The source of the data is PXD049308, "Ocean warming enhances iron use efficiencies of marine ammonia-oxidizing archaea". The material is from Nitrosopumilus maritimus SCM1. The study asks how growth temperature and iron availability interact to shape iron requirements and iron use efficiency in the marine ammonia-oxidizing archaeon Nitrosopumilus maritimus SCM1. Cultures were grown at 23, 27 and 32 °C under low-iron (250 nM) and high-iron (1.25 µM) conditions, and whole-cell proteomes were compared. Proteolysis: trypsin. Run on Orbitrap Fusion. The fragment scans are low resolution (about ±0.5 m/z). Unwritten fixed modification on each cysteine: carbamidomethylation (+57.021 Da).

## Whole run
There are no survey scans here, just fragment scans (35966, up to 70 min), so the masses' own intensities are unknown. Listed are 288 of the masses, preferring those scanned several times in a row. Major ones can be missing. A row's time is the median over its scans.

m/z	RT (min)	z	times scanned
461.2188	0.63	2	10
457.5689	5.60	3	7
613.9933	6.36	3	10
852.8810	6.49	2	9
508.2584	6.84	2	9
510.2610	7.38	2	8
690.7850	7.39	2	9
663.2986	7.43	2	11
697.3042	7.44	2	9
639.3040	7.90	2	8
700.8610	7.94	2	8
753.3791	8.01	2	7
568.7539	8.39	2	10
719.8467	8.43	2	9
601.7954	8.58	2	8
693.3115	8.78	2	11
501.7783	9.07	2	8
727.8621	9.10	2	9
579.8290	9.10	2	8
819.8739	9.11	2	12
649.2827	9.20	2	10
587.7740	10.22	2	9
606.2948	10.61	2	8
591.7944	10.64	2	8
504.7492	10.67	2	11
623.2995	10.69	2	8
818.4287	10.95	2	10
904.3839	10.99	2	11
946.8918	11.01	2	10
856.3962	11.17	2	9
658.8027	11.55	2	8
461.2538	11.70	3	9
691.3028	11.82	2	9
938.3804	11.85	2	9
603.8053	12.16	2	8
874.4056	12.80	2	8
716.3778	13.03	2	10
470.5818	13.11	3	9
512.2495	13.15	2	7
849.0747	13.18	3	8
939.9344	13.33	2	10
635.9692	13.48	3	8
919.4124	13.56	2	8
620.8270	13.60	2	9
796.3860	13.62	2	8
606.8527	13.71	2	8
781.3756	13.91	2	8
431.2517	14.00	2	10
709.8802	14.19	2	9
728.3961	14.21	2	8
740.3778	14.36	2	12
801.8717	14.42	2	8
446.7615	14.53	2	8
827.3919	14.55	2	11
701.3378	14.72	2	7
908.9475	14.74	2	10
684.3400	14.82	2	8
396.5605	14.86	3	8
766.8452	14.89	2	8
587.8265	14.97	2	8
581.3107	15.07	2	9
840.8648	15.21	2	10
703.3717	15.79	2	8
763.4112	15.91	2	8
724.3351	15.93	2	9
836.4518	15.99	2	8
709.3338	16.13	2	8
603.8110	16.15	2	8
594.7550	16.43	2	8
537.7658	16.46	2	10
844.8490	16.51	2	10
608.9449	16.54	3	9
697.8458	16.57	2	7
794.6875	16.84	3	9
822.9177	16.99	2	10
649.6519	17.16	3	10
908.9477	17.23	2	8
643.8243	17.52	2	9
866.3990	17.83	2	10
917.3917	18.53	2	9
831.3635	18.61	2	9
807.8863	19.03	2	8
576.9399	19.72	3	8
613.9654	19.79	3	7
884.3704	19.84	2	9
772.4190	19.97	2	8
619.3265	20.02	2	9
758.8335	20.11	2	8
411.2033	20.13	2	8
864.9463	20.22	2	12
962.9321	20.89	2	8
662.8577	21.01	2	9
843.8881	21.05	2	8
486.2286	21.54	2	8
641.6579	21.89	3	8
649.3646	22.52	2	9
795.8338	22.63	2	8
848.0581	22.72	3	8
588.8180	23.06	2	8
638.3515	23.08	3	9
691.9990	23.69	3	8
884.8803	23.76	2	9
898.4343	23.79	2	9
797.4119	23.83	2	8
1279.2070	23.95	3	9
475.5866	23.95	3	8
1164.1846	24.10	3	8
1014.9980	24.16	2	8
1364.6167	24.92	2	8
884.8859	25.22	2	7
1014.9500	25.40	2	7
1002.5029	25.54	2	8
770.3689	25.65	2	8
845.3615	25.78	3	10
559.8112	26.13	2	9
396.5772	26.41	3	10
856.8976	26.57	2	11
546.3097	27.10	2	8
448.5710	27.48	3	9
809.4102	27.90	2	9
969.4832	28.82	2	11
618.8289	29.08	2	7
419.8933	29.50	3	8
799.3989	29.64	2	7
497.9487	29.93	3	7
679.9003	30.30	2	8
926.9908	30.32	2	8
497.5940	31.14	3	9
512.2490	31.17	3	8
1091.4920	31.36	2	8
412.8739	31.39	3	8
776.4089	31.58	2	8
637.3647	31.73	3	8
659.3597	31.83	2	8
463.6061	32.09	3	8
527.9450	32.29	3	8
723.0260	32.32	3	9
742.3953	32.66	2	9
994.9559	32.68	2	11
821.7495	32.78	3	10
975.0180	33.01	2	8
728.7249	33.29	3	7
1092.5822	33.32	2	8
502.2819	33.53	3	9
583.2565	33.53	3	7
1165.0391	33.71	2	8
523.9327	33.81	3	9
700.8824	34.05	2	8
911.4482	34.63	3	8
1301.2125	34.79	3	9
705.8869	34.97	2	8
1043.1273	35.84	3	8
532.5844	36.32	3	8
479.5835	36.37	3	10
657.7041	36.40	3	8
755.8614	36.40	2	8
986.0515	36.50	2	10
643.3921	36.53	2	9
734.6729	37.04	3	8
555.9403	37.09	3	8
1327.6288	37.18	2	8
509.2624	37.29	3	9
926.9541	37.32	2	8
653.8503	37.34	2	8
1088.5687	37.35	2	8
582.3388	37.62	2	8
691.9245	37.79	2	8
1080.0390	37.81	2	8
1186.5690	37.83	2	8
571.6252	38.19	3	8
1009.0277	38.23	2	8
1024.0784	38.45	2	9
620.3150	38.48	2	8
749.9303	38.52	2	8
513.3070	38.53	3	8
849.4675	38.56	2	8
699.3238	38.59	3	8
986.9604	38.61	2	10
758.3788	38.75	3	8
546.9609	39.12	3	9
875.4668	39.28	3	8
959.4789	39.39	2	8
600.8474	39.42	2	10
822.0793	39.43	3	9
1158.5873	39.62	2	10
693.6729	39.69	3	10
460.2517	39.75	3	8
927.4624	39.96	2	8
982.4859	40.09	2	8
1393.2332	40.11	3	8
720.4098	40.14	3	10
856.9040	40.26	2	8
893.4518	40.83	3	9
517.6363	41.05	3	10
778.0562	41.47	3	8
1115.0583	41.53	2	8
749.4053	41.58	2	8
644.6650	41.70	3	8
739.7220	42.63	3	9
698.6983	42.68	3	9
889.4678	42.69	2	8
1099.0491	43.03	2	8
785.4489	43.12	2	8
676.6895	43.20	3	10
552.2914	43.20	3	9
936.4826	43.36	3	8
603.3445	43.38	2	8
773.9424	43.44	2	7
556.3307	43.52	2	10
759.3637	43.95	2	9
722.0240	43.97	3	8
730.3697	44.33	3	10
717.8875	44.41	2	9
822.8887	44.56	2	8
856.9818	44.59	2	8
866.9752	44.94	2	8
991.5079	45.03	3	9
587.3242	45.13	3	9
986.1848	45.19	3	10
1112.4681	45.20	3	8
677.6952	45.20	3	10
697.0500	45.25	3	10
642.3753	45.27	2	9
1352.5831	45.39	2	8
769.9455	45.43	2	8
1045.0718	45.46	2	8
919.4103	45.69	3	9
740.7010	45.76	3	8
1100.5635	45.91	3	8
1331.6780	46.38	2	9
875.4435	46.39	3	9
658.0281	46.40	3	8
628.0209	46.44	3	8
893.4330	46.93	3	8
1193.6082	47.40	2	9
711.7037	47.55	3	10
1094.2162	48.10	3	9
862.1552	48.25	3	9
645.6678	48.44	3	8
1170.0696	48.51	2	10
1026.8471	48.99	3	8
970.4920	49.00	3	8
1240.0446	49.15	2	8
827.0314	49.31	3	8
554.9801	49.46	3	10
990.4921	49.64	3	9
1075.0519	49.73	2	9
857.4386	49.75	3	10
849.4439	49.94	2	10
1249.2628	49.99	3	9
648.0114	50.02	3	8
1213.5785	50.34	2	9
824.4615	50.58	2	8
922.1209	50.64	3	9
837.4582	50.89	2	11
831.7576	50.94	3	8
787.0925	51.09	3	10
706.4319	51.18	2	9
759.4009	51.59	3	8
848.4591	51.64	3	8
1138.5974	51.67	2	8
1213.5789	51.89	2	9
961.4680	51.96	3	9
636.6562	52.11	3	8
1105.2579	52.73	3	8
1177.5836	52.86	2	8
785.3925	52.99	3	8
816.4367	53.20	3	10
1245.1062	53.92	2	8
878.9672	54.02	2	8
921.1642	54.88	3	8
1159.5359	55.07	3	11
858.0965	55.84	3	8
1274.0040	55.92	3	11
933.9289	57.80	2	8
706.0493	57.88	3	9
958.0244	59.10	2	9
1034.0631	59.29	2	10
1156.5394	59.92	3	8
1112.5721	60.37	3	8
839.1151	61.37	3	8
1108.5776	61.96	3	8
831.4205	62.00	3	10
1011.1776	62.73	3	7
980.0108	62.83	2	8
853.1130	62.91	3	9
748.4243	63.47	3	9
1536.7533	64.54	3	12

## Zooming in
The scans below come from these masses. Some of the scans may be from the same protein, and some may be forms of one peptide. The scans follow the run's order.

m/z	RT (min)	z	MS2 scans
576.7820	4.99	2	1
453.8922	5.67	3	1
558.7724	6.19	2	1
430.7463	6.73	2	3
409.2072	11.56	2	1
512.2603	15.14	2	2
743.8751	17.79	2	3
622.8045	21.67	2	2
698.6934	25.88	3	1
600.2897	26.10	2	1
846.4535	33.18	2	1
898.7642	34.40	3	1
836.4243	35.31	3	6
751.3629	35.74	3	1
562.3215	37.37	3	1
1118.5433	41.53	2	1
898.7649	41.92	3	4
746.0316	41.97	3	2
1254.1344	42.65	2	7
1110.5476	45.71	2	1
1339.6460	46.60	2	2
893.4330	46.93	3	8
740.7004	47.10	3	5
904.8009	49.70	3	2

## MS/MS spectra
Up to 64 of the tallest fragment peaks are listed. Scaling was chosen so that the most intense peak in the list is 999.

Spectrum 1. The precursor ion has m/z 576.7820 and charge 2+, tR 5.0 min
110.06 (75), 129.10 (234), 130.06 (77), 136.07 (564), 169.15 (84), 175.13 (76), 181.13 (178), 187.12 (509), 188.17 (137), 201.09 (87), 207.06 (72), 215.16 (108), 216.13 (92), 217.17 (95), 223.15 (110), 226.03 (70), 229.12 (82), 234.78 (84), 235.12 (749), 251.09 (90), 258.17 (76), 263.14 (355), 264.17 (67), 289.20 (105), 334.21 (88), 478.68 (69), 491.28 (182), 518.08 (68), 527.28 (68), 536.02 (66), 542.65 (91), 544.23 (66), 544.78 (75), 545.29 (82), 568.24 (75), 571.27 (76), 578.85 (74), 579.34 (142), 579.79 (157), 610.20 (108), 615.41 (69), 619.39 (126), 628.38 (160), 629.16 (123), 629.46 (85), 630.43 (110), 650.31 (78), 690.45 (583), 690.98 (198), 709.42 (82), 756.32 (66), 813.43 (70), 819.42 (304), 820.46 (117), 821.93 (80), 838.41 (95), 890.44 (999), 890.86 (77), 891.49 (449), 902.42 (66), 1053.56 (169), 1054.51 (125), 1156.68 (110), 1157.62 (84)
Peak identities: y8 = 890.44, a2 = 235.12, y6 = 690.45, imm Y = 136.07, b2 = 263.14, y7 = 819.42, y1-H2O = 129.10, y4 = 491.28, y9 = 1053.56, y5 = 619.39, y9 isotope = 1054.51, y7 isotope = 820.46, b3 = 334.21, y2-H2O = 258.17, y9^2 = 527.28
Potential peptides:
1. VYAEAQSQEK (prob. 99%)

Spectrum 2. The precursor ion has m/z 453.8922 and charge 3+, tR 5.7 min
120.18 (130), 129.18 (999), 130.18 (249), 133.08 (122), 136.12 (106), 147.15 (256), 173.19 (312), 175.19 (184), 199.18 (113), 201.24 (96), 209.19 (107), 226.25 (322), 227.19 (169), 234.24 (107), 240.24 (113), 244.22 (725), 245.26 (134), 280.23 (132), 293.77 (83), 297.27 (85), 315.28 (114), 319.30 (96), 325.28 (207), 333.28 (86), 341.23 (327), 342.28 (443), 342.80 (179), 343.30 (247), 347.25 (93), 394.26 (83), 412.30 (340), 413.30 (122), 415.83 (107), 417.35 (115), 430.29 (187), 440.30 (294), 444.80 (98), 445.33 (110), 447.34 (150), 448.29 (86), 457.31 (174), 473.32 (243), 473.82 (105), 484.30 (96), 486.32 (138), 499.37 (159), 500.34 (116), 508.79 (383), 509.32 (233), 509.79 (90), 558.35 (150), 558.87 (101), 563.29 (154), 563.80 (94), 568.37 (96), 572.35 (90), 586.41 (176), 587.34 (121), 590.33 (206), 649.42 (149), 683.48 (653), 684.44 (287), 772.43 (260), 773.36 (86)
Peak identities: y1-H2O = 129.18, y2 or b2 = 244.22, y6 = 683.48, y6^2 = 342.28, b4-H2O = 412.30, y2-H2O = 226.25, y4-NH3 = 440.30, y6 isotope = 684.44, y1 = 147.15, y3 or b3 = 343.30, y9^2 or b9^2 = 509.32, b3-H2O or y3-H2O = 325.28, b5 = 590.33, b4 = 430.29, y5 = 586.41, y4 = 457.31, a3 = 315.28, y10^2 or b10^2 = 558.87, y5-H2O = 568.37, b5-H2O = 572.35
Potential peptides:
1. DKVSCSPENVPK (prob. 99%)

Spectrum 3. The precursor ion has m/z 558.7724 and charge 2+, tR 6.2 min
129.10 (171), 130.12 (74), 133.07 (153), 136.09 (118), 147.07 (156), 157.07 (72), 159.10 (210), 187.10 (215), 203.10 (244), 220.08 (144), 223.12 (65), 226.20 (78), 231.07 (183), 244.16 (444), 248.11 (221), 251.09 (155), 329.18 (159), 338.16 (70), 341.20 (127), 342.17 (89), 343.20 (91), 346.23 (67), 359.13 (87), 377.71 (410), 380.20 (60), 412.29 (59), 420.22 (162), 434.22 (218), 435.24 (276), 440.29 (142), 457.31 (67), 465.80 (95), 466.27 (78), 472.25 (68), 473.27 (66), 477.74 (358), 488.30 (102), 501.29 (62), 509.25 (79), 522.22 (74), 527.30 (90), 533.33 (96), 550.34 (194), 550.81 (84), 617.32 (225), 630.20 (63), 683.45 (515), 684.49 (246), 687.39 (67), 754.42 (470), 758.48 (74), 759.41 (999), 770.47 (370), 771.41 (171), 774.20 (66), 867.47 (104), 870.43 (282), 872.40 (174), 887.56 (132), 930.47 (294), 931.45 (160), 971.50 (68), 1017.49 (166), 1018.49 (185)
Against scan 2, the neutral mass is about 243.12 Da lighter. Shared peaks include that scan's y1, y4 and y6. Moved by the same mass: scan 2's b4 to 187.10 (b2 here), y5 to 343.20 (y3 here).
Peak identities: y6 = 683.45, y2 = 244.16, y7 = 770.47, y8 = 930.47, y6 isotope = 684.49, b4 = 434.22, b2 = 187.10, a2 = 159.10, y7 isotope = 771.41, y1-H2O = 129.10, y9 = 1017.49, y8 isotope = 931.45, b3-H2O = 329.18, y1 = 147.07, y4-NH3 = 440.29, y8^2 = 465.80, y3 = 343.20, y9^2 = 509.25, y2-H2O = 226.20, y4 = 457.31, b7 = 774.20
Potential peptides:
1. VSCSPENVPK (prob. 99%)

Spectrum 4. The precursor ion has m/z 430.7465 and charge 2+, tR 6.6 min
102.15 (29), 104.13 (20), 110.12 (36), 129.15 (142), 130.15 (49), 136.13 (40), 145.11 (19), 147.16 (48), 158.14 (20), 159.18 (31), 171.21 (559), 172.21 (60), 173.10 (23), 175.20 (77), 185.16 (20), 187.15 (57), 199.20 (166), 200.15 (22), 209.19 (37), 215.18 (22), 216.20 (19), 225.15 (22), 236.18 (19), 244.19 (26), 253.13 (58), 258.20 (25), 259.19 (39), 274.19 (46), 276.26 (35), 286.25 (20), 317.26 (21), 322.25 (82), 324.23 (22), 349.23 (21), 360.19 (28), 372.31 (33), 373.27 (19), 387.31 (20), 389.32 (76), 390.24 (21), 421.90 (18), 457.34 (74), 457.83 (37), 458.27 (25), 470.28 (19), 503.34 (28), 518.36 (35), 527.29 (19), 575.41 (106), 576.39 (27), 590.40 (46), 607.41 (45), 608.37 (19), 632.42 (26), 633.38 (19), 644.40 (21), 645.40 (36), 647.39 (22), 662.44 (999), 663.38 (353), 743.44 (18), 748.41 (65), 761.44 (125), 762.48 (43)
Peak identities: y6 = 662.44, a2 = 171.21, y6 isotope = 663.38, b2 = 199.20, y7 = 761.44, y5 = 575.41, y1 = 175.20, y3 = 389.32, y7 isotope = 762.48, y2-NH3 = 259.19, y6-NH3 = 645.40, y4 = 518.36, y2 = 276.26, y5 isotope = 576.39, y3 isotope = 390.24, y6-H2O = 644.40, b3 = 286.25
Potential peptides:
1. VVSGELTR (prob. 99%)

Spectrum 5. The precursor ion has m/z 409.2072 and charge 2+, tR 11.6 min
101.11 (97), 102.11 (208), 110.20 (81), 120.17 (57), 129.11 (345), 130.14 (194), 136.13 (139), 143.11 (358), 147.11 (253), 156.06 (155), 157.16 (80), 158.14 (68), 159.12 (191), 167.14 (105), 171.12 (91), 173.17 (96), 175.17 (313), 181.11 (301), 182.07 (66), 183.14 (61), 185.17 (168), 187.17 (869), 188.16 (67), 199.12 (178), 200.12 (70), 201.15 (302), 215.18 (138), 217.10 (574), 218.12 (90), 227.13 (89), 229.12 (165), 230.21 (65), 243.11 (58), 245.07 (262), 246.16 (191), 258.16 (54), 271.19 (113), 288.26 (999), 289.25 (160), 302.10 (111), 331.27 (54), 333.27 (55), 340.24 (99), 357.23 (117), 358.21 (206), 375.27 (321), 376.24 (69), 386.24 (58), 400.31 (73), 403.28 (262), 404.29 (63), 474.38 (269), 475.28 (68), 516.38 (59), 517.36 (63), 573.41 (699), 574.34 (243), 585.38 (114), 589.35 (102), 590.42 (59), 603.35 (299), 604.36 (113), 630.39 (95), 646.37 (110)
Peak identities: y2 = 288.26, y5 = 573.41, a2 = 217.10, y1 = 175.17, b2 = 245.07, y3 = 403.28, y5 isotope = 574.34, y2-NH3 = 271.19, b3 = 302.10, b2-H2O = 227.13, parent-H2O^2 = 400.31, y3 isotope = 404.29, y4 = 516.38, y3-NH3 = 386.24
Potential peptides:
1. DEGIDIR (prob. 99%)

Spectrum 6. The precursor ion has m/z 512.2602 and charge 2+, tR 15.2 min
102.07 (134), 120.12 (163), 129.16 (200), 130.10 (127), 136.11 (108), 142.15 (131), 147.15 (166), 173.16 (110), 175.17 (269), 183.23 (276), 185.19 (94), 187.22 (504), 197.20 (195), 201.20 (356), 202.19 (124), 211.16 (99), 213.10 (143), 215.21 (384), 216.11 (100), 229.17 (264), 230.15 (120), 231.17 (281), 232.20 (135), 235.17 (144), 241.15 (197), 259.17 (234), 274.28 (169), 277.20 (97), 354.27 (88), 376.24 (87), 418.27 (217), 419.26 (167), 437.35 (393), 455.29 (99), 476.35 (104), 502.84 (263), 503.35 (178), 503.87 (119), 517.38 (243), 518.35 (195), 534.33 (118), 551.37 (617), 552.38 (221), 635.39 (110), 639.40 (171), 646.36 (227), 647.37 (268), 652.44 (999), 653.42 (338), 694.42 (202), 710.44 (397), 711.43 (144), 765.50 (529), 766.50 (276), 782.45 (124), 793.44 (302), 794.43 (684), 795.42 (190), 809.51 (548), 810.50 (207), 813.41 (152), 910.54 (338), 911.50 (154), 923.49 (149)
Peak identities: y5 = 652.44, y4 = 551.37, y6 = 765.50, y3 = 437.35, y5 isotope = 653.42, a2 = 231.17, y6 isotope = 766.50, y1 = 175.17, b2 = 259.17, y4 isotope = 552.38, b2-H2O = 241.15, parent-H2O^2 = 503.35, y2 = 274.28, a1 = 102.07, y4-NH3 = 534.33, y5-NH3 = 635.39, imm Y = 136.11, b4-H2O = 455.29, b3-H2O = 354.27
Potential peptides:
1. EELTNYVR (prob. 99%)

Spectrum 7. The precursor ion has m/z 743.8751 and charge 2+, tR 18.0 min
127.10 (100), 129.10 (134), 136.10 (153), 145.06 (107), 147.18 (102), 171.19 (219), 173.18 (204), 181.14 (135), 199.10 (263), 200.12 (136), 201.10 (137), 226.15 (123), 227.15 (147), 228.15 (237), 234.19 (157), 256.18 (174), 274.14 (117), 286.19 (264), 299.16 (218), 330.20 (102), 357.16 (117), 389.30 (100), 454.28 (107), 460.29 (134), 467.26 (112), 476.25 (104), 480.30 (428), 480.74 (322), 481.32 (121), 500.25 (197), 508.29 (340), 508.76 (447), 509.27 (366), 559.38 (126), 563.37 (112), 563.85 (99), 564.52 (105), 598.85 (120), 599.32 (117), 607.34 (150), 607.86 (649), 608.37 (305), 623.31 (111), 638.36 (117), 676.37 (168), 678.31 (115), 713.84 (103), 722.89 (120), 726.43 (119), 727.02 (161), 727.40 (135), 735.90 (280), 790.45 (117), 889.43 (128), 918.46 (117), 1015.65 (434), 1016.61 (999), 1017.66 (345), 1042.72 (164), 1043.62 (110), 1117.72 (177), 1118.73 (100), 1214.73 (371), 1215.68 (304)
Peak identities: y9^2 = 508.76, y9 = 1015.65, b3-H2O = 256.18, y6 = 676.37, y2 = 234.19, y11^2 = 607.34, y1-H2O = 129.10, b3 = 274.14, y8 = 918.46, y7 = 790.45, y5 = 563.37, b5-H2O = 454.28, b2 = 145.06, y4 = 476.25, y1 = 147.18, y3-NH3 = 330.20, b2-H2O = 127.10
Potential peptides:
1. GSEPTPQNLSELSK (prob. 99%)

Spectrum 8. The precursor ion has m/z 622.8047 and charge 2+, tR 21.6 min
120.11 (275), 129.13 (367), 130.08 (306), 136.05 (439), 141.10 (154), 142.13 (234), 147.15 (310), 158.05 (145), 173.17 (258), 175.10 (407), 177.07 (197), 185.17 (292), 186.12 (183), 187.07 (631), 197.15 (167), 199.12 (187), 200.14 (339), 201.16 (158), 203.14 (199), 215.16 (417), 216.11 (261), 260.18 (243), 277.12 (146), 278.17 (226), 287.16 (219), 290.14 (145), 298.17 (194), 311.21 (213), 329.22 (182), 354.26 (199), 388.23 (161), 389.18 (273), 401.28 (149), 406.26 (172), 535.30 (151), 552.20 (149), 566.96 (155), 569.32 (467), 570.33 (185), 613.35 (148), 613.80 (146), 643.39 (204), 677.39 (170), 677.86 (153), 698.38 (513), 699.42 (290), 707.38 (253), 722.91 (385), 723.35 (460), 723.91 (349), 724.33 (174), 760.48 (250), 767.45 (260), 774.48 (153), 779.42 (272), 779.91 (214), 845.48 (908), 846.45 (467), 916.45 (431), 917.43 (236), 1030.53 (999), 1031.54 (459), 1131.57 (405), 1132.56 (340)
Peak identities: y8 = 1030.53, y6 = 845.48, a2 = 187.07, y5 = 698.38, y6 isotope = 846.45, y4 = 569.32, y8 isotope = 1031.54, imm Y = 136.05, y7 = 916.45, b2 = 215.16, y9 = 1131.57, y1-H2O = 129.13, y9 isotope = 1132.56, y1 = 147.15, y5 isotope = 699.42, imm F = 120.11, y3-NH3 = 389.18, y2-H2O = 260.18, y7 isotope = 917.43, y2 = 278.17, b3-H2O = 311.21, y4 isotope = 570.33, b3 = 329.22, y3 = 406.26, b2-H2O = 197.15, y3-H2O = 388.23, parent-H2O^2 = 613.80
Potential peptides:
1. ITNAFEYQMK (prob. 99%)

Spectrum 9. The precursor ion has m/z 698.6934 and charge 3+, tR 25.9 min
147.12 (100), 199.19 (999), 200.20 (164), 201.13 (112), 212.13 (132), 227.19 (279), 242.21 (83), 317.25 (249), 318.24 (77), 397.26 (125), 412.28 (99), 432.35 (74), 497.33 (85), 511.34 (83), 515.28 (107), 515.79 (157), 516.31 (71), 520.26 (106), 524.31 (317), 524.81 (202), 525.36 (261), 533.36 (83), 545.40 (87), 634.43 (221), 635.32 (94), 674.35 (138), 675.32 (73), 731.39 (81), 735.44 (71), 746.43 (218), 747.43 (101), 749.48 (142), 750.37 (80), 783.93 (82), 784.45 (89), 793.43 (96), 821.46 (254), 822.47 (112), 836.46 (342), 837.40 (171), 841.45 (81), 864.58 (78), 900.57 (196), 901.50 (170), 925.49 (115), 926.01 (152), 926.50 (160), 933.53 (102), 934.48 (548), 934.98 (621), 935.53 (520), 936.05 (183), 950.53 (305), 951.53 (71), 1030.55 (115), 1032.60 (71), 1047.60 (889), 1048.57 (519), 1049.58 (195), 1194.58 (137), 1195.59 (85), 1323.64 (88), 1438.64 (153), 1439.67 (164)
Peak identities: a2 = 199.19, b9 or y10 = 1047.60, y17^2 = 934.48, y8 = 836.46, y10^2 or b9^2 = 524.31, y9 = 950.53, b2 = 227.19, y3 = 317.25, y6 = 634.43, b8 = 900.57, y8 isotope = 837.40, y13 isotope = 1439.67, y13 = 1438.64, y7 = 749.48, y11 = 1194.58, b4-H2O = 397.26, y17-H2O^2 = 925.49, y1 = 147.12, y6 isotope = 635.32, y12 = 1323.64, y11 isotope = 1195.59, y2-H2O = 242.21, y5 = 533.36, y14^2 = 783.93, y7 isotope = 750.37, y4 = 432.35, y9 isotope = 951.53
Potential peptides:
1. LISTLKDEFPNSDTTDGIK (prob. 99%)

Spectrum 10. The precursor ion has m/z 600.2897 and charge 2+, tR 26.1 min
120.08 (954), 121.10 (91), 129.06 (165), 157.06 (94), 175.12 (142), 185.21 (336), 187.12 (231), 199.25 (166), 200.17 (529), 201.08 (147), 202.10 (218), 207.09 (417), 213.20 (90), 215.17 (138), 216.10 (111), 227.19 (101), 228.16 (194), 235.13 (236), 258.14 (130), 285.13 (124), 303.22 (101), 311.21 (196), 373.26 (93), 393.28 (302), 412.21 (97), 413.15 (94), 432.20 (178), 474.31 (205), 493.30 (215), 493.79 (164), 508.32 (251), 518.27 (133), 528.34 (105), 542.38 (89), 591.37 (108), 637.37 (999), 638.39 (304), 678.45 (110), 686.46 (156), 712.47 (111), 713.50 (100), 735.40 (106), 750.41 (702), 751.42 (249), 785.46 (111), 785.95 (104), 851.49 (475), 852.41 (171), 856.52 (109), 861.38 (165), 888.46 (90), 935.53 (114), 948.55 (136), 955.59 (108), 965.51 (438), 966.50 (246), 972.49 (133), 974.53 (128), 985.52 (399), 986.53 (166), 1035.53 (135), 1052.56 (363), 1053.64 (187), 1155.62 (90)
Peak identities: y5 = 637.37, y6 = 750.41, y7 = 851.49, y8 = 965.51, a2 = 207.09, y9 = 1052.56, y5 isotope = 638.39, y3 = 393.28, y4 = 508.32, y6 isotope = 751.42, y8 isotope = 966.50, b2 = 235.13, y2-H2O = 228.16, y9 isotope = 1053.64, b4-H2O = 432.20, y7 isotope = 852.41, y1 = 175.12, y9-NH3 = 1035.53, parent-H2O^2 = 591.37
Potential peptides:
1. FSNTLEDFAR (prob. 99%)

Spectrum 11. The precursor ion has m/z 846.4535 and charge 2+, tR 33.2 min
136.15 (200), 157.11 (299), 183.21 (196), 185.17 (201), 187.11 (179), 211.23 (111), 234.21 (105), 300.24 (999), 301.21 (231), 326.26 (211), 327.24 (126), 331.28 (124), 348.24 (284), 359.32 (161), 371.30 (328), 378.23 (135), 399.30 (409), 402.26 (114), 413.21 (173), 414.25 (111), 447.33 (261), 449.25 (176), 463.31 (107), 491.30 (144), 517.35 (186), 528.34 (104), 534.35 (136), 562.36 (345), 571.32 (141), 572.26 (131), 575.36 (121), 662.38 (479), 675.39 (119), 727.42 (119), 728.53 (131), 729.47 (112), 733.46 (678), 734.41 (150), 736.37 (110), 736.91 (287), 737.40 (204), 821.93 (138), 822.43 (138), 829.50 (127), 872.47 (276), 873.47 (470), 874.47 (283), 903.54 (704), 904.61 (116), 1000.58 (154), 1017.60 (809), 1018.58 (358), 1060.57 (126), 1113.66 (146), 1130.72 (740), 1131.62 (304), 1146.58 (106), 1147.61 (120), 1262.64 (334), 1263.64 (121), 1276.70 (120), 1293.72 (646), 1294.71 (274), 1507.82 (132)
Peak identities: b3 = 300.24, y10 = 1017.60, y11 = 1130.72, y9 = 903.54, y7 = 733.46, y12 = 1293.72, y6 = 662.38, b4 = 399.30, y10 isotope = 1018.58, b5 = 562.36, a4 = 371.30, y11 isotope = 1131.62, a2 = 157.11, y3 = 348.24, y12 isotope = 1294.71, y4 = 447.33, b2 = 185.17, imm Y = 136.15, y10-NH3 = 1000.58, y7 isotope = 734.41, y11-NH3 = 1113.66, a5 = 534.35, y14 = 1507.82, b8-NH3 or y8-NH3 = 829.50, y3-NH3 = 331.28, y5 = 575.36, y12-NH3 = 1276.70, b6 = 675.39, y9 isotope = 904.61, y2 = 234.21
Potential peptides:
1. AIDVYLNGIASQVNSK (prob. 99%)

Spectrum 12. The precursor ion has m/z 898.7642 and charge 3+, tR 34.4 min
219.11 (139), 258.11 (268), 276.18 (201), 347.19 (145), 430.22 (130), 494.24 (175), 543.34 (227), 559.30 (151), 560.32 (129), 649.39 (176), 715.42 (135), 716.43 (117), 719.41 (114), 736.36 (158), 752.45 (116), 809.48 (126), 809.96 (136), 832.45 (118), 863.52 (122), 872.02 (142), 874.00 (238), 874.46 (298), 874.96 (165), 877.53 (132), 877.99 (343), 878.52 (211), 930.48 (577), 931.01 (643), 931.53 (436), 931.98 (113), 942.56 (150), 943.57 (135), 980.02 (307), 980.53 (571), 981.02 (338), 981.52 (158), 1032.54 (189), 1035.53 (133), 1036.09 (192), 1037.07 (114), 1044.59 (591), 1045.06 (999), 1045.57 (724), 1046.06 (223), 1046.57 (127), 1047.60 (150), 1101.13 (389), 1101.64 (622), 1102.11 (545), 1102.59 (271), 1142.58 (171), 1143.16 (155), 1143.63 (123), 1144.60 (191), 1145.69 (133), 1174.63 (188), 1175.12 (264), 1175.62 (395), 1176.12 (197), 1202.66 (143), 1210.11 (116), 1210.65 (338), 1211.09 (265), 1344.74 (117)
Peak identities: y19^2 = 1044.59, y17^2 = 930.48, y20^2 = 1101.13, y18^2 = 980.02, b3-H2O = 258.11, y16^2 = 874.00, b3 = 276.18, y10 = 1144.60, y21^2 or b11-H2O = 1174.63, b5 = 494.24, b7 = 736.36, y5 = 559.30, y8 = 942.56, b4 = 347.19, y6 = 715.42, y10 isotope = 1145.69, y15^2 = 809.48, y12 = 1344.74, y22^2 = 1210.11, b14^2 = 719.41
Potential peptides:
1. GSMAM[Oxidation]IEVLEDASSLSDVQRPSNNK (prob. 99%)

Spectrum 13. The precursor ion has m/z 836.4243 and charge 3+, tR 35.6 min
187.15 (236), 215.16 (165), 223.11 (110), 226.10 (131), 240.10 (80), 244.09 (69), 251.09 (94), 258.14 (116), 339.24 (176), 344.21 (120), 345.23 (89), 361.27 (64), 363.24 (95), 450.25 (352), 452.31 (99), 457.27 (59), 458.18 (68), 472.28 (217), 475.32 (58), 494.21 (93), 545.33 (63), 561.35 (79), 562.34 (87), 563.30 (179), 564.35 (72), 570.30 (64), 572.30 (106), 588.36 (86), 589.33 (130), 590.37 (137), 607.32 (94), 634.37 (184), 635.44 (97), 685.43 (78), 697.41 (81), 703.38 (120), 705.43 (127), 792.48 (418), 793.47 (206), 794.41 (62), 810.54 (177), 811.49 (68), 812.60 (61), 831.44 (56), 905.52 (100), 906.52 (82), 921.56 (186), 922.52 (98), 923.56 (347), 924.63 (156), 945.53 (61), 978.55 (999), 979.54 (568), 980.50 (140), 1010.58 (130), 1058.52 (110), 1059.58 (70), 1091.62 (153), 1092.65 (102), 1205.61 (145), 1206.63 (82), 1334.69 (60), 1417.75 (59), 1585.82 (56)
Peak identities: y10 = 978.55, y10 isotope = 979.54, y8 = 792.48, y4 = 450.25, b8 = 923.56, a2 = 187.15, b4 = 472.28, y9 = 921.56, y6 = 634.37, y5 = 563.30, b7 = 810.54, b2 = 215.16, b8 isotope = 924.63, y11 = 1091.62, y12 = 1205.61, y4^2 = 226.10, b9 = 1010.58, y7 = 705.43, b3 = 344.21, y2-H2O = 258.14, y11 isotope = 1092.65, b8-H2O = 905.52, y9 isotope = 922.52, y6 isotope = 635.44, y3 = 363.24, y12 isotope = 1206.63, b6 = 697.41, y5 isotope = 564.35, b7 isotope = 811.49, y5-H2O = 545.33, y13 = 1334.69
Potential peptides:
1. TLEQPQLISYENLGESAAISSEK (prob. 99%)

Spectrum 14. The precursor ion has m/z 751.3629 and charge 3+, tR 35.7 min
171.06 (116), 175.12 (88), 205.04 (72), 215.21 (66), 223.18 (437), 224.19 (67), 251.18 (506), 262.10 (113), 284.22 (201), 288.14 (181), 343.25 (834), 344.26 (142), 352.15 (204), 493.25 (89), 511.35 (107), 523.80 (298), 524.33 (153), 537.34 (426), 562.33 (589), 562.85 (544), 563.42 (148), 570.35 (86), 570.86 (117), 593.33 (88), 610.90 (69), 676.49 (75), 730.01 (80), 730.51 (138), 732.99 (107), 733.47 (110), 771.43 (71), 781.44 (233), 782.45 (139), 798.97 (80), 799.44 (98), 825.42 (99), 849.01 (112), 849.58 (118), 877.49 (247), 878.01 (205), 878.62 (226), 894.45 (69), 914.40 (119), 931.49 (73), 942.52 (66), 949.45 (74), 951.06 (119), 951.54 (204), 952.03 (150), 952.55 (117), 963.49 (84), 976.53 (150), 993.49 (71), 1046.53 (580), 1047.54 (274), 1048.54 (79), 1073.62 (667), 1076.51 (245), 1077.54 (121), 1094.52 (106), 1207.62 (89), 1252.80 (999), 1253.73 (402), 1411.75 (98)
Peak identities: y3 = 343.25, y10^2 = 562.33, y16^2 = 877.49, b3 = 352.15, y17^2 = 951.06, y15^2 = 849.01, y13^2 = 732.99, y7-NH3 = 825.42, y1 = 175.12, y12^2 = 676.49, b2 = 205.04, y11-H2O^2 = 610.90
Potential peptides:
1. M[Oxidation]GM[Oxidation]FGTMIIDPAIRPMDPAR (prob. 90%)

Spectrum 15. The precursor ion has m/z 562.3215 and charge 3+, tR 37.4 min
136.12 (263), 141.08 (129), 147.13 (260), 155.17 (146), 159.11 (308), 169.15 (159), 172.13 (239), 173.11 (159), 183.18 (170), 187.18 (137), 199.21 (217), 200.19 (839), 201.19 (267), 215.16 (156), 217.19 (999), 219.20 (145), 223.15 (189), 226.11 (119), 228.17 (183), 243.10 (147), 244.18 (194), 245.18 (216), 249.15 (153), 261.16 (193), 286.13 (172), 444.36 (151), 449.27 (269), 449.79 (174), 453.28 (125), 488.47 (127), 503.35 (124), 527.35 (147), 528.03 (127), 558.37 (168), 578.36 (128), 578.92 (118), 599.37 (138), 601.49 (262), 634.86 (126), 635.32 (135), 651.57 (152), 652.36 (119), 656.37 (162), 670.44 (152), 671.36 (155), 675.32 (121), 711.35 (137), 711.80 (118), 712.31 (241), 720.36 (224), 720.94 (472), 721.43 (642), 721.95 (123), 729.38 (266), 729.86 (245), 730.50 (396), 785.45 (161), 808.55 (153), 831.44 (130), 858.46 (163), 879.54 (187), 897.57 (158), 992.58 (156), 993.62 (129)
Peak identities: a2 = 217.19, y13^2 = 720.94, imm Y = 136.12, y1 = 147.13, b2 = 245.18, y8 = 879.54, y5 = 558.37, y9 = 992.58, y6 = 671.36, y7 = 808.55, y4 = 444.36, y10^2 = 578.36, y11^2 = 634.86, b6-H2O = 675.32
Potential peptides:
1. MITALYLAHLNPVTK (prob. 99%)

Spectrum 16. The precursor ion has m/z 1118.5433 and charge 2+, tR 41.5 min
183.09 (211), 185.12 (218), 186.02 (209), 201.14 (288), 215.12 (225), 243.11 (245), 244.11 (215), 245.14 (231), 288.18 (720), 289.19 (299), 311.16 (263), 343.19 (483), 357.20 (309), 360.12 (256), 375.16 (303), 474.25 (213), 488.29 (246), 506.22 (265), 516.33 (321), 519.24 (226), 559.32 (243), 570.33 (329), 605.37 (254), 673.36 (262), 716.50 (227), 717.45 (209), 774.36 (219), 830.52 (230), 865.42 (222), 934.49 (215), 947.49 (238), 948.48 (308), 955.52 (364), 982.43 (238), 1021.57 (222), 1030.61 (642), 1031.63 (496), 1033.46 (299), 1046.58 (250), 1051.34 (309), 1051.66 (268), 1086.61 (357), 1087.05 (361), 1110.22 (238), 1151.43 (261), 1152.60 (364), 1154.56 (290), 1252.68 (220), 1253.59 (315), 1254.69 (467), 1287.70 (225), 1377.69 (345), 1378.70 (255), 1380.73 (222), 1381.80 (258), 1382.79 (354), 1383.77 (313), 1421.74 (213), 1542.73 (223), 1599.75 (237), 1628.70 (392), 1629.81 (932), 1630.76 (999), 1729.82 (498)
Peak identities: y3 = 343.19, y11 = 1254.69, y10^2 = 570.33, b5-H2O = 506.22, y5 = 605.37, b9 = 982.43, b17^2 = 947.49
Potential peptides:
1. MGMFGTMIIDPAIRPM[Oxidation]DPAR (prob. 90%)

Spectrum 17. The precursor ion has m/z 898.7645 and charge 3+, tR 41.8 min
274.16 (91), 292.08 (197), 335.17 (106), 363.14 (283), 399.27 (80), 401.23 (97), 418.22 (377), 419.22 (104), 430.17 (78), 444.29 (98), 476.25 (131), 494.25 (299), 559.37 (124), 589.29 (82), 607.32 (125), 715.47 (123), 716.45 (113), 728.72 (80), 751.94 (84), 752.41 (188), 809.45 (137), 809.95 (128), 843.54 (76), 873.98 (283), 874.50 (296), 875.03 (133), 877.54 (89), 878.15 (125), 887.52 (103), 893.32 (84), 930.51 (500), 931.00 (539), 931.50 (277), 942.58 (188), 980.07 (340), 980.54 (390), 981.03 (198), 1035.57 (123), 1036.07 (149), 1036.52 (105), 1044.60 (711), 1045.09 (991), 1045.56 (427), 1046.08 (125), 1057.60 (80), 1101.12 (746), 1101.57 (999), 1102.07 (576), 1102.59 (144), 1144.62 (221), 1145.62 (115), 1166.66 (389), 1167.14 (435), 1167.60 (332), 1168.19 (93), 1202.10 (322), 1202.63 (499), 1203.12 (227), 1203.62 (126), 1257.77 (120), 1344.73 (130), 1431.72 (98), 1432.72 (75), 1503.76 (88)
Same precursor as scan 12, but 7 min later. A modification may sit on another residue here, which would move the fragments between the two sites. Shared peaks include scan 12's y10, y12, y15^2, y16^2, y17^2, y18^2, y19^2 and y20^2.
Peak identities: y20^2 = 1101.12, y19^2 = 1044.60, y17^2 = 930.51, y21^2 = 1166.66, b8^2 = 418.22, y18^2 = 980.07, y22^2 = 1202.10, b5 = 494.25, b4 = 363.14, y16^2 = 873.98, y10 = 1144.62, b3 = 292.08, y8 = 942.58, y15^2 = 809.45, b5-H2O = 476.25, y12 = 1344.73, b6 = 607.32, y5 = 559.37, y6 = 715.47, y19-H2O^2 = 1035.57, y11 = 1257.77, y10 isotope = 1145.62, a4 = 335.17, y13 = 1431.72, y4-H2O = 444.29, b3-H2O = 274.16, y14^2 = 751.94, b6-H2O = 589.29, y9 = 1057.60, y7 = 843.54, y13 isotope = 1432.72
Potential peptides:
1. GSM[Oxidation]AMIEVLEDASSLSDVQRPSNNK (prob. 99%)

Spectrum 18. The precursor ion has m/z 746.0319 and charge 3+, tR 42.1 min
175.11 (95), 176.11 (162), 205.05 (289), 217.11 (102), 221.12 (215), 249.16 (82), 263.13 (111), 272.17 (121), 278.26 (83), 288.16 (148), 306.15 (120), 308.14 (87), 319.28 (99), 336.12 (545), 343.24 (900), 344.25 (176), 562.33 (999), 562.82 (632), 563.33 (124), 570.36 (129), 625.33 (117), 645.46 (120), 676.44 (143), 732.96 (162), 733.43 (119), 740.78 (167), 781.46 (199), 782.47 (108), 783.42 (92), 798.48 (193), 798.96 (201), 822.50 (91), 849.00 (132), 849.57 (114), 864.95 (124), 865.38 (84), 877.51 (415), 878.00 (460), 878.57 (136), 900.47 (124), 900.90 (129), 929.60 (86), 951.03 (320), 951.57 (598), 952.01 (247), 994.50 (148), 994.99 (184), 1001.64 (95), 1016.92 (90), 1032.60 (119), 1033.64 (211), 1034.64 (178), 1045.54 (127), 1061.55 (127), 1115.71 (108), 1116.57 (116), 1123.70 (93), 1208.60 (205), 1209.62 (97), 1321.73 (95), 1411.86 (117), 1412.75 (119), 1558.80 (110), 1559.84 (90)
Relative to scan 14, this peptide measures about 15.99 Da lighter. The peaks in common include that scan's y1, y3, y10^2, y12^2, y13^2, y15^2, y16^2 and y17^2. Shifted by that mass: that scan's b3 to 336.12.
Peak identities: y10^2 = 562.33, y3 = 343.24, b3 = 336.12, y16^2 = 877.51, y17^2 = 951.03, b2 = 205.05, y14^2 = 798.48, y13^2 = 732.96, y12^2 = 676.44, y15^2 = 849.00, y1 = 175.11, y10 = 1123.70, y18^2 = 1016.92, a3 = 308.14
Potential peptides:
1. M[Oxidation]GMFGTMIIDPAIRPMDPAR (prob. 85%)
2. MGM[Oxidation]FGTMIIDPAIRPMDPAR (prob. 15%)
The site of the modification is ambiguous.

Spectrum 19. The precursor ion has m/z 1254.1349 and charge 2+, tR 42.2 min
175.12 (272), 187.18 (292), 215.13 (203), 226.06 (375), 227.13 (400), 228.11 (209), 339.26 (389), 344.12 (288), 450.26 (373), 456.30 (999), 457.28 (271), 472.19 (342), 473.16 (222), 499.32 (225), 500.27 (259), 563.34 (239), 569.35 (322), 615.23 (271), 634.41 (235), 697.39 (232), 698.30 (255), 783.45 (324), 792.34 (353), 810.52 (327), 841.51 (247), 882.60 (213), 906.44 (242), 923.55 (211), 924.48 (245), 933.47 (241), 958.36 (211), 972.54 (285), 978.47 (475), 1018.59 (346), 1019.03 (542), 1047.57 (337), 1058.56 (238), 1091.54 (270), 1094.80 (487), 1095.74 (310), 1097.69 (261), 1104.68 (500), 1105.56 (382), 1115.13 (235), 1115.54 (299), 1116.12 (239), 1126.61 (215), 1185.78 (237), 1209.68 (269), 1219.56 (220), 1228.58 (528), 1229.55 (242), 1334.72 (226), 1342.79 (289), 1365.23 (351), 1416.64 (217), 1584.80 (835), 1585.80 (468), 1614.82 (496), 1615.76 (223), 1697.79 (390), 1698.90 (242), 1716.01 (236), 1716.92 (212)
Same neutral mass as scan 13, at another charge, but 7 min later. The peaks in common include scan 13's b8, y4, y5, y6, y8, y10, y11 and y13.
Peak identities: y15 = 1584.80, y10 = 978.47, y15 isotope = 1585.80, y16 = 1697.79, y4 = 450.26, y8 = 792.34, y19^2 = 1018.59, b4 = 472.19, b7 = 810.52, b5 = 569.35, a2 = 187.18, b3 = 344.12, y11 = 1091.54, b8-NH3 = 906.44, y5 = 563.34, b15 = 1716.01, y6 = 634.41, b6 = 697.39, y13 = 1334.72, b12 = 1416.64, b15 isotope = 1716.92, b8 = 923.55, b2 = 215.13
Potential peptides:
1. TLEQPQLISYENLGESAAISSEK (prob. 99%)

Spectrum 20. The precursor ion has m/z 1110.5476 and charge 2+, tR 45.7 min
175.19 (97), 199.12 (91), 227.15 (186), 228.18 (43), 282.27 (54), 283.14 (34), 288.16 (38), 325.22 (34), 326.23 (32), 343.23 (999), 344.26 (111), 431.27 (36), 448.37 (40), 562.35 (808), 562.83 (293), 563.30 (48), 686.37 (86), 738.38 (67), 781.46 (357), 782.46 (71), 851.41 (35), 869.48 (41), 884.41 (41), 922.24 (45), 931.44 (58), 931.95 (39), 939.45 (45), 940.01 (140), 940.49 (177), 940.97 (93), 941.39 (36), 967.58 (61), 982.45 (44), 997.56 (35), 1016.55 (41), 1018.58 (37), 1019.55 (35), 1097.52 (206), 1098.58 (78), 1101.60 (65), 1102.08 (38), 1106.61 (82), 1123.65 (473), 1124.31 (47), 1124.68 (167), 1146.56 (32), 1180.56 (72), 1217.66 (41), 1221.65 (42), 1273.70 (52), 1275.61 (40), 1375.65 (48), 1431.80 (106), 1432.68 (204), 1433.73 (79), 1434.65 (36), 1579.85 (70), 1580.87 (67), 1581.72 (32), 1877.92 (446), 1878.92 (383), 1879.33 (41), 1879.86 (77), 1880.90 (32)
Compared with scan 16, this peptide measures about 15.99 Da lighter. Recurring here: that scan's b9 and y3. Shifted by that mass, divided by the ion's charge: scan 16's b17^2 to 939.45, y10^2 to 562.35.
Peak identities: y3 = 343.23, y10^2 = 562.35, y10 = 1123.65, b17 = 1877.92, b17 isotope = 1878.92, b10 = 1097.52, y1 = 175.19, y6 = 686.37, y10-NH3 = 1106.61, b10 isotope = 1098.58, b7-H2O = 738.38, parent-H2O^2 = 1101.60, b17^2 = 939.45, b9 = 982.45, y11-NH3 = 1221.65, y18^2 = 1016.55, b8 = 869.48, b8-H2O = 851.41, y3-H2O = 325.22
Potential peptides:
1. MGMFGTMIIDPAIRPMDPAR (prob. 90%)

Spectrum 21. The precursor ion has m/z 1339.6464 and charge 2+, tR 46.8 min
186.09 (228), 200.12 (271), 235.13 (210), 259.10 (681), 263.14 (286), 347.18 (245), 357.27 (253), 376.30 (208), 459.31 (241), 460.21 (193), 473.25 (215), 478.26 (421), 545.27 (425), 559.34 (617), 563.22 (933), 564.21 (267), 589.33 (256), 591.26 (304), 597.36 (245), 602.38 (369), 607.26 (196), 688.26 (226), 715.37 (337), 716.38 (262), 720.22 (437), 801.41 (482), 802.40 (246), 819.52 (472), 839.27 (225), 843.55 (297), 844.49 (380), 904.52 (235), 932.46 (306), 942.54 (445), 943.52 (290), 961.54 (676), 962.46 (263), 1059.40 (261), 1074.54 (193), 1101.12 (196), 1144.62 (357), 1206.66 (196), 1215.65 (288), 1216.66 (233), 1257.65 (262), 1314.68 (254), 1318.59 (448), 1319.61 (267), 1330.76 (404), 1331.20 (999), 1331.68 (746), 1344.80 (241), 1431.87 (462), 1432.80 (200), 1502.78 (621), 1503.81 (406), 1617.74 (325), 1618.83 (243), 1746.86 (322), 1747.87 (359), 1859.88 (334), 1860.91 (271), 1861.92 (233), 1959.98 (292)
Against scan 12, the neutral mass is about 15.99 Da lighter. Recurring here: that scan's b4, y5, y6, y8, y10, y12 and y20^2. Moved by the same mass: scan 12's b5 to 478.26, b7 to 720.22.
Peak identities: y14 = 1502.78, y5 = 559.34, b8-H2O = 801.41, b8 = 819.52, y13 = 1431.87, y8 = 942.54, b7 = 720.22, b5 = 478.26, y14 isotope = 1503.81, parent-H2O^2 = 1330.76, y16 isotope = 1747.87, y10 = 1144.62, y6 = 715.37, y17 = 1859.88, y15 = 1617.74, y16 = 1746.86, b9 = 932.46, b6 = 591.26, y7 = 843.55, y8 isotope = 943.52, y17 isotope = 1860.91, y11 = 1257.65, y3-H2O = 357.27, b8-H2O isotope = 802.40, b4 = 347.18, y15 isotope = 1618.83, y12 = 1344.80, a9 = 904.52, y13 isotope = 1432.80, y20^2 = 1101.12
Potential peptides:
1. GSMAMIEVLEDASSLSDVQRPSNNK (prob. 99%)

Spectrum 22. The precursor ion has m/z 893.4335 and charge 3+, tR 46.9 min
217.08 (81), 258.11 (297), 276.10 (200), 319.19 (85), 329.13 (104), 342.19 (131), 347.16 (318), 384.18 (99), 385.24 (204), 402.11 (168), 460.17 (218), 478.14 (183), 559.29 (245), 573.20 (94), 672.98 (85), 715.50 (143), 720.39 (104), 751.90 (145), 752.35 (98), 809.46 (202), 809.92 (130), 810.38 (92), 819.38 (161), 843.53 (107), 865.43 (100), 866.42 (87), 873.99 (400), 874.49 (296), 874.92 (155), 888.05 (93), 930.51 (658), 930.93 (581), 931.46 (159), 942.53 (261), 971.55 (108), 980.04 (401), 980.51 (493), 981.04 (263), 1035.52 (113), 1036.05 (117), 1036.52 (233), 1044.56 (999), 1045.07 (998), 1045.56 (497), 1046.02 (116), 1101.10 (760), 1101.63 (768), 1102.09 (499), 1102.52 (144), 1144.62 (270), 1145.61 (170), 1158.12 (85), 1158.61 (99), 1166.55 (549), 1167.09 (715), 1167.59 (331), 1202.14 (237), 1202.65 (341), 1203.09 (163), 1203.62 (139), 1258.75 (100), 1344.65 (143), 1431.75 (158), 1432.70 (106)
Same neutral mass as scan 21, in a different charge state and at about the same time. The peaks in common include that scan's y5, y6, y7, y8, y10, y12, y13 and y20^2.
Peak identities: y19^2 = 1044.56, y20^2 = 1101.10, y17^2 = 930.51, y21^2 = 1166.55, y18^2 = 980.04, y16^2 = 873.99, b4 = 347.16, b3-H2O = 258.11, y10 = 1144.62, y8 = 942.53, y5 = 559.29, y22^2 = 1202.14, b5-H2O = 460.17, y15^2 = 809.46, b3 = 276.10, b5 = 478.14, y10 isotope = 1145.61, b8 = 819.38, y13 = 1431.75, y14^2 = 751.90, y6 = 715.50, y12 = 1344.65, y7 = 843.53, y13 isotope = 1432.70, b7 = 720.39, b4-H2O = 329.13, b11-H2O = 1158.61, b6-H2O or y10^2 = 573.20, y12^2 = 672.98, a4 = 319.19
Potential peptides:
1. GSMAMIEVLEDASSLSDVQRPSNNK (prob. 99%)

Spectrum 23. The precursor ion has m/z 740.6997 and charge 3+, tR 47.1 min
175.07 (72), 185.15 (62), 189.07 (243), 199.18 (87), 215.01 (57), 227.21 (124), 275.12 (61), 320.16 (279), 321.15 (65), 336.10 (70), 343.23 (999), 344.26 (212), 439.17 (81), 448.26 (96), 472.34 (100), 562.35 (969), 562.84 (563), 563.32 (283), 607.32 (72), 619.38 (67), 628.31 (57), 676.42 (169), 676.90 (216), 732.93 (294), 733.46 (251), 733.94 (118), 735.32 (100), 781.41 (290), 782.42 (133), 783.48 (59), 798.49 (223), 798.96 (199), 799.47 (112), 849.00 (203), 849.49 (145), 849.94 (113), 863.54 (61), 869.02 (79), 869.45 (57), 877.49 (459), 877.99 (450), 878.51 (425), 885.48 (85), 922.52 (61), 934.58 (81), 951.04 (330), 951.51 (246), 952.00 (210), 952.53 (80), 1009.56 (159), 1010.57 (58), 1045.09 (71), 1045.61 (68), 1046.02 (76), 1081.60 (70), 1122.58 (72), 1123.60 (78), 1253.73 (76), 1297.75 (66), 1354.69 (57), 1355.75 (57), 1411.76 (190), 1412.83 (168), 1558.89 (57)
Same neutral mass as scan 20, in a different charge state. Shared peaks include scan 20's b8, y1, y3, y10 and y10^2.
Peak identities: y3 = 343.23, y10^2 = 562.35, y16^2 = 877.49, y17^2 = 951.04, y13^2 = 732.93, b3 = 320.16, b2 = 189.07, y14^2 = 798.49, y15^2 = 849.00, y12^2 = 676.42, y9-NH3 = 1009.56, a4 = 439.17, y10 = 1123.60, y1 = 175.07, b6-H2O = 607.32, y19^2 = 1045.09, y9-NH3 isotope = 1010.57, b8 = 869.45
Potential peptides:
1. MGMFGTMIIDPAIRPMDPAR (prob. 99%)

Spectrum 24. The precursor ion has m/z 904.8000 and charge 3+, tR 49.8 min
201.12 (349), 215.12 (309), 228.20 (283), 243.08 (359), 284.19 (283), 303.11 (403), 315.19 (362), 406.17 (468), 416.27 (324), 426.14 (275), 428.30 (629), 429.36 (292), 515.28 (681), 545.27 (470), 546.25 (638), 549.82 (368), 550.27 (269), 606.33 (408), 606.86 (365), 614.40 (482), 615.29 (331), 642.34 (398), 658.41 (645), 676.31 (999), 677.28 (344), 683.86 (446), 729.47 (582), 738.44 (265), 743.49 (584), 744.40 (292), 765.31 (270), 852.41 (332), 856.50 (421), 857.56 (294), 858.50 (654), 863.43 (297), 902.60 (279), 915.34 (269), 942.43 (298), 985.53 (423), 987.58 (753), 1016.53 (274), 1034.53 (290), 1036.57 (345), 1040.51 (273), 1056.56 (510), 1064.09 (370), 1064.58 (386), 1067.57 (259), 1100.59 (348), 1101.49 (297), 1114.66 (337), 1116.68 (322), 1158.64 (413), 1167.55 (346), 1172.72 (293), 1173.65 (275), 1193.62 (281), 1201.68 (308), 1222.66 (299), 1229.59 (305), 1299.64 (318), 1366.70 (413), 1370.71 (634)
Peak identities: y5 = 515.28, y13 = 1370.71, y4 = 428.30, y7 = 743.49, y10 = 1056.56, y6 = 614.40, y9 = 985.53, y8 = 856.50, b8 = 852.41, b10 = 1116.68, y12 or y24^2 = 1299.64, b11 = 1229.59, y8 isotope = 857.56, y7 isotope = 744.40, b7 = 765.31
Potential peptides:
1. NPNPQTLSYTLIAQDAEIEVSPGVR (prob. 99%)

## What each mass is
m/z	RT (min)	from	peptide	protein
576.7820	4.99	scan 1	VYAEAQSQEK	Phosphoglucosamine mutase (A9A2Z2)
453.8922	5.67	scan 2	DKVSCSPENVPK	Phosphoglucosamine mutase (A9A2Z2)
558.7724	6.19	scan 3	VSCSPENVPK	Phosphoglucosamine mutase (A9A2Z2)
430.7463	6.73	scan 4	VVSGELTR	Copper-containing nitrite reductase (A9A2L1)
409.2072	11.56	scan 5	DEGIDIR	Oligoendopeptidase, pepF/M3 family (A9A5R8)
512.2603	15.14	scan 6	EELTNYVR	Oligoendopeptidase, pepF/M3 family (A9A5R8)
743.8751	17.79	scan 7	GSEPTPQNLSELSK	Phosphoglucosamine mutase (A9A2Z2)
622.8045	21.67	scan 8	ITNAFEYQMK	Oligoendopeptidase, pepF/M3 family (A9A5R8)
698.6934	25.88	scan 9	LISTLKDEFPNSDTTDGIK	Phosphoglucosamine mutase (A9A2Z2)
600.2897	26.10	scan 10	FSNTLEDFAR	Oligoendopeptidase, pepF/M3 family (A9A5R8)
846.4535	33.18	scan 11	AIDVYLNGIASQVNSK	Phosphoglucosamine mutase (A9A2Z2)
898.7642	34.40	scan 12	GSMAM[Oxidation]IEVLEDASSLSDVQRPSNNK	Copper-containing nitrite reductase (A9A2L1)
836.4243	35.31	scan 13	TLEQPQLISYENLGESAAISSEK	Copper-containing nitrite reductase (A9A2L1)
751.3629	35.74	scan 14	M[Oxidation]GM[Oxidation]FGTMIIDPAIRPMDPAR	Copper-containing nitrite reductase (A9A2L1)
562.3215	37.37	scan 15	MITALYLAHLNPVTK	Cytidyltransferase-like domain-containing protein (A9A320)
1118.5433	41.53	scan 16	MGMFGTMIIDPAIRPM[Oxidation]DPAR	Copper-containing nitrite reductase (A9A2L1)
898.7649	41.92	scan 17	GSM[Oxidation]AMIEVLEDASSLSDVQRPSNNK	Copper-containing nitrite reductase (A9A2L1)
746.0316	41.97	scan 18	M[Oxidation]GMFGTMIIDPAIRPMDPAR (site uncertain)	Copper-containing nitrite reductase (A9A2L1)
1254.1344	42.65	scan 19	TLEQPQLISYENLGESAAISSEK	Copper-containing nitrite reductase (A9A2L1)
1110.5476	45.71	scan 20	MGMFGTMIIDPAIRPMDPAR	Copper-containing nitrite reductase (A9A2L1)
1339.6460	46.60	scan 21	GSMAMIEVLEDASSLSDVQRPSNNK	Copper-containing nitrite reductase (A9A2L1)
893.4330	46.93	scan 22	GSMAMIEVLEDASSLSDVQRPSNNK	Copper-containing nitrite reductase (A9A2L1)
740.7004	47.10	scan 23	MGMFGTMIIDPAIRPMDPAR	Copper-containing nitrite reductase (A9A2L1)
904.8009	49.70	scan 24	NPNPQTLSYTLIAQDAEIEVSPGVR	Copper-containing nitrite reductase (A9A2L1)

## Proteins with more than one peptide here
- Scans 1, 2, 3, 7, 9 and 11: 6 peptides of Phosphoglucosamine mutase (Nmar_0224, A9A2Z2). These scans cover residues 148-163, 211-224, 370-400 and 422-431 of its 449 residues.
- Scans 4, 12, 13, 14, 16, 17, 18, 19, 20, 21, 22, 23 and 24: 5 peptides of Copper-containing nitrite reductase (Nmar_1354, A9A2L1). These scans cover residues 46-70, 157-176, 214-221, 292-316 and 331-353 of its 444 residues.
- Scans 5, 6, 8 and 10: 4 peptides of Oligoendopeptidase, pepF/M3 family (Nmar_1177, A9A5R8). These scans cover residues 172-181, 192-199, 237-243 and 327-336 of its 590 residues.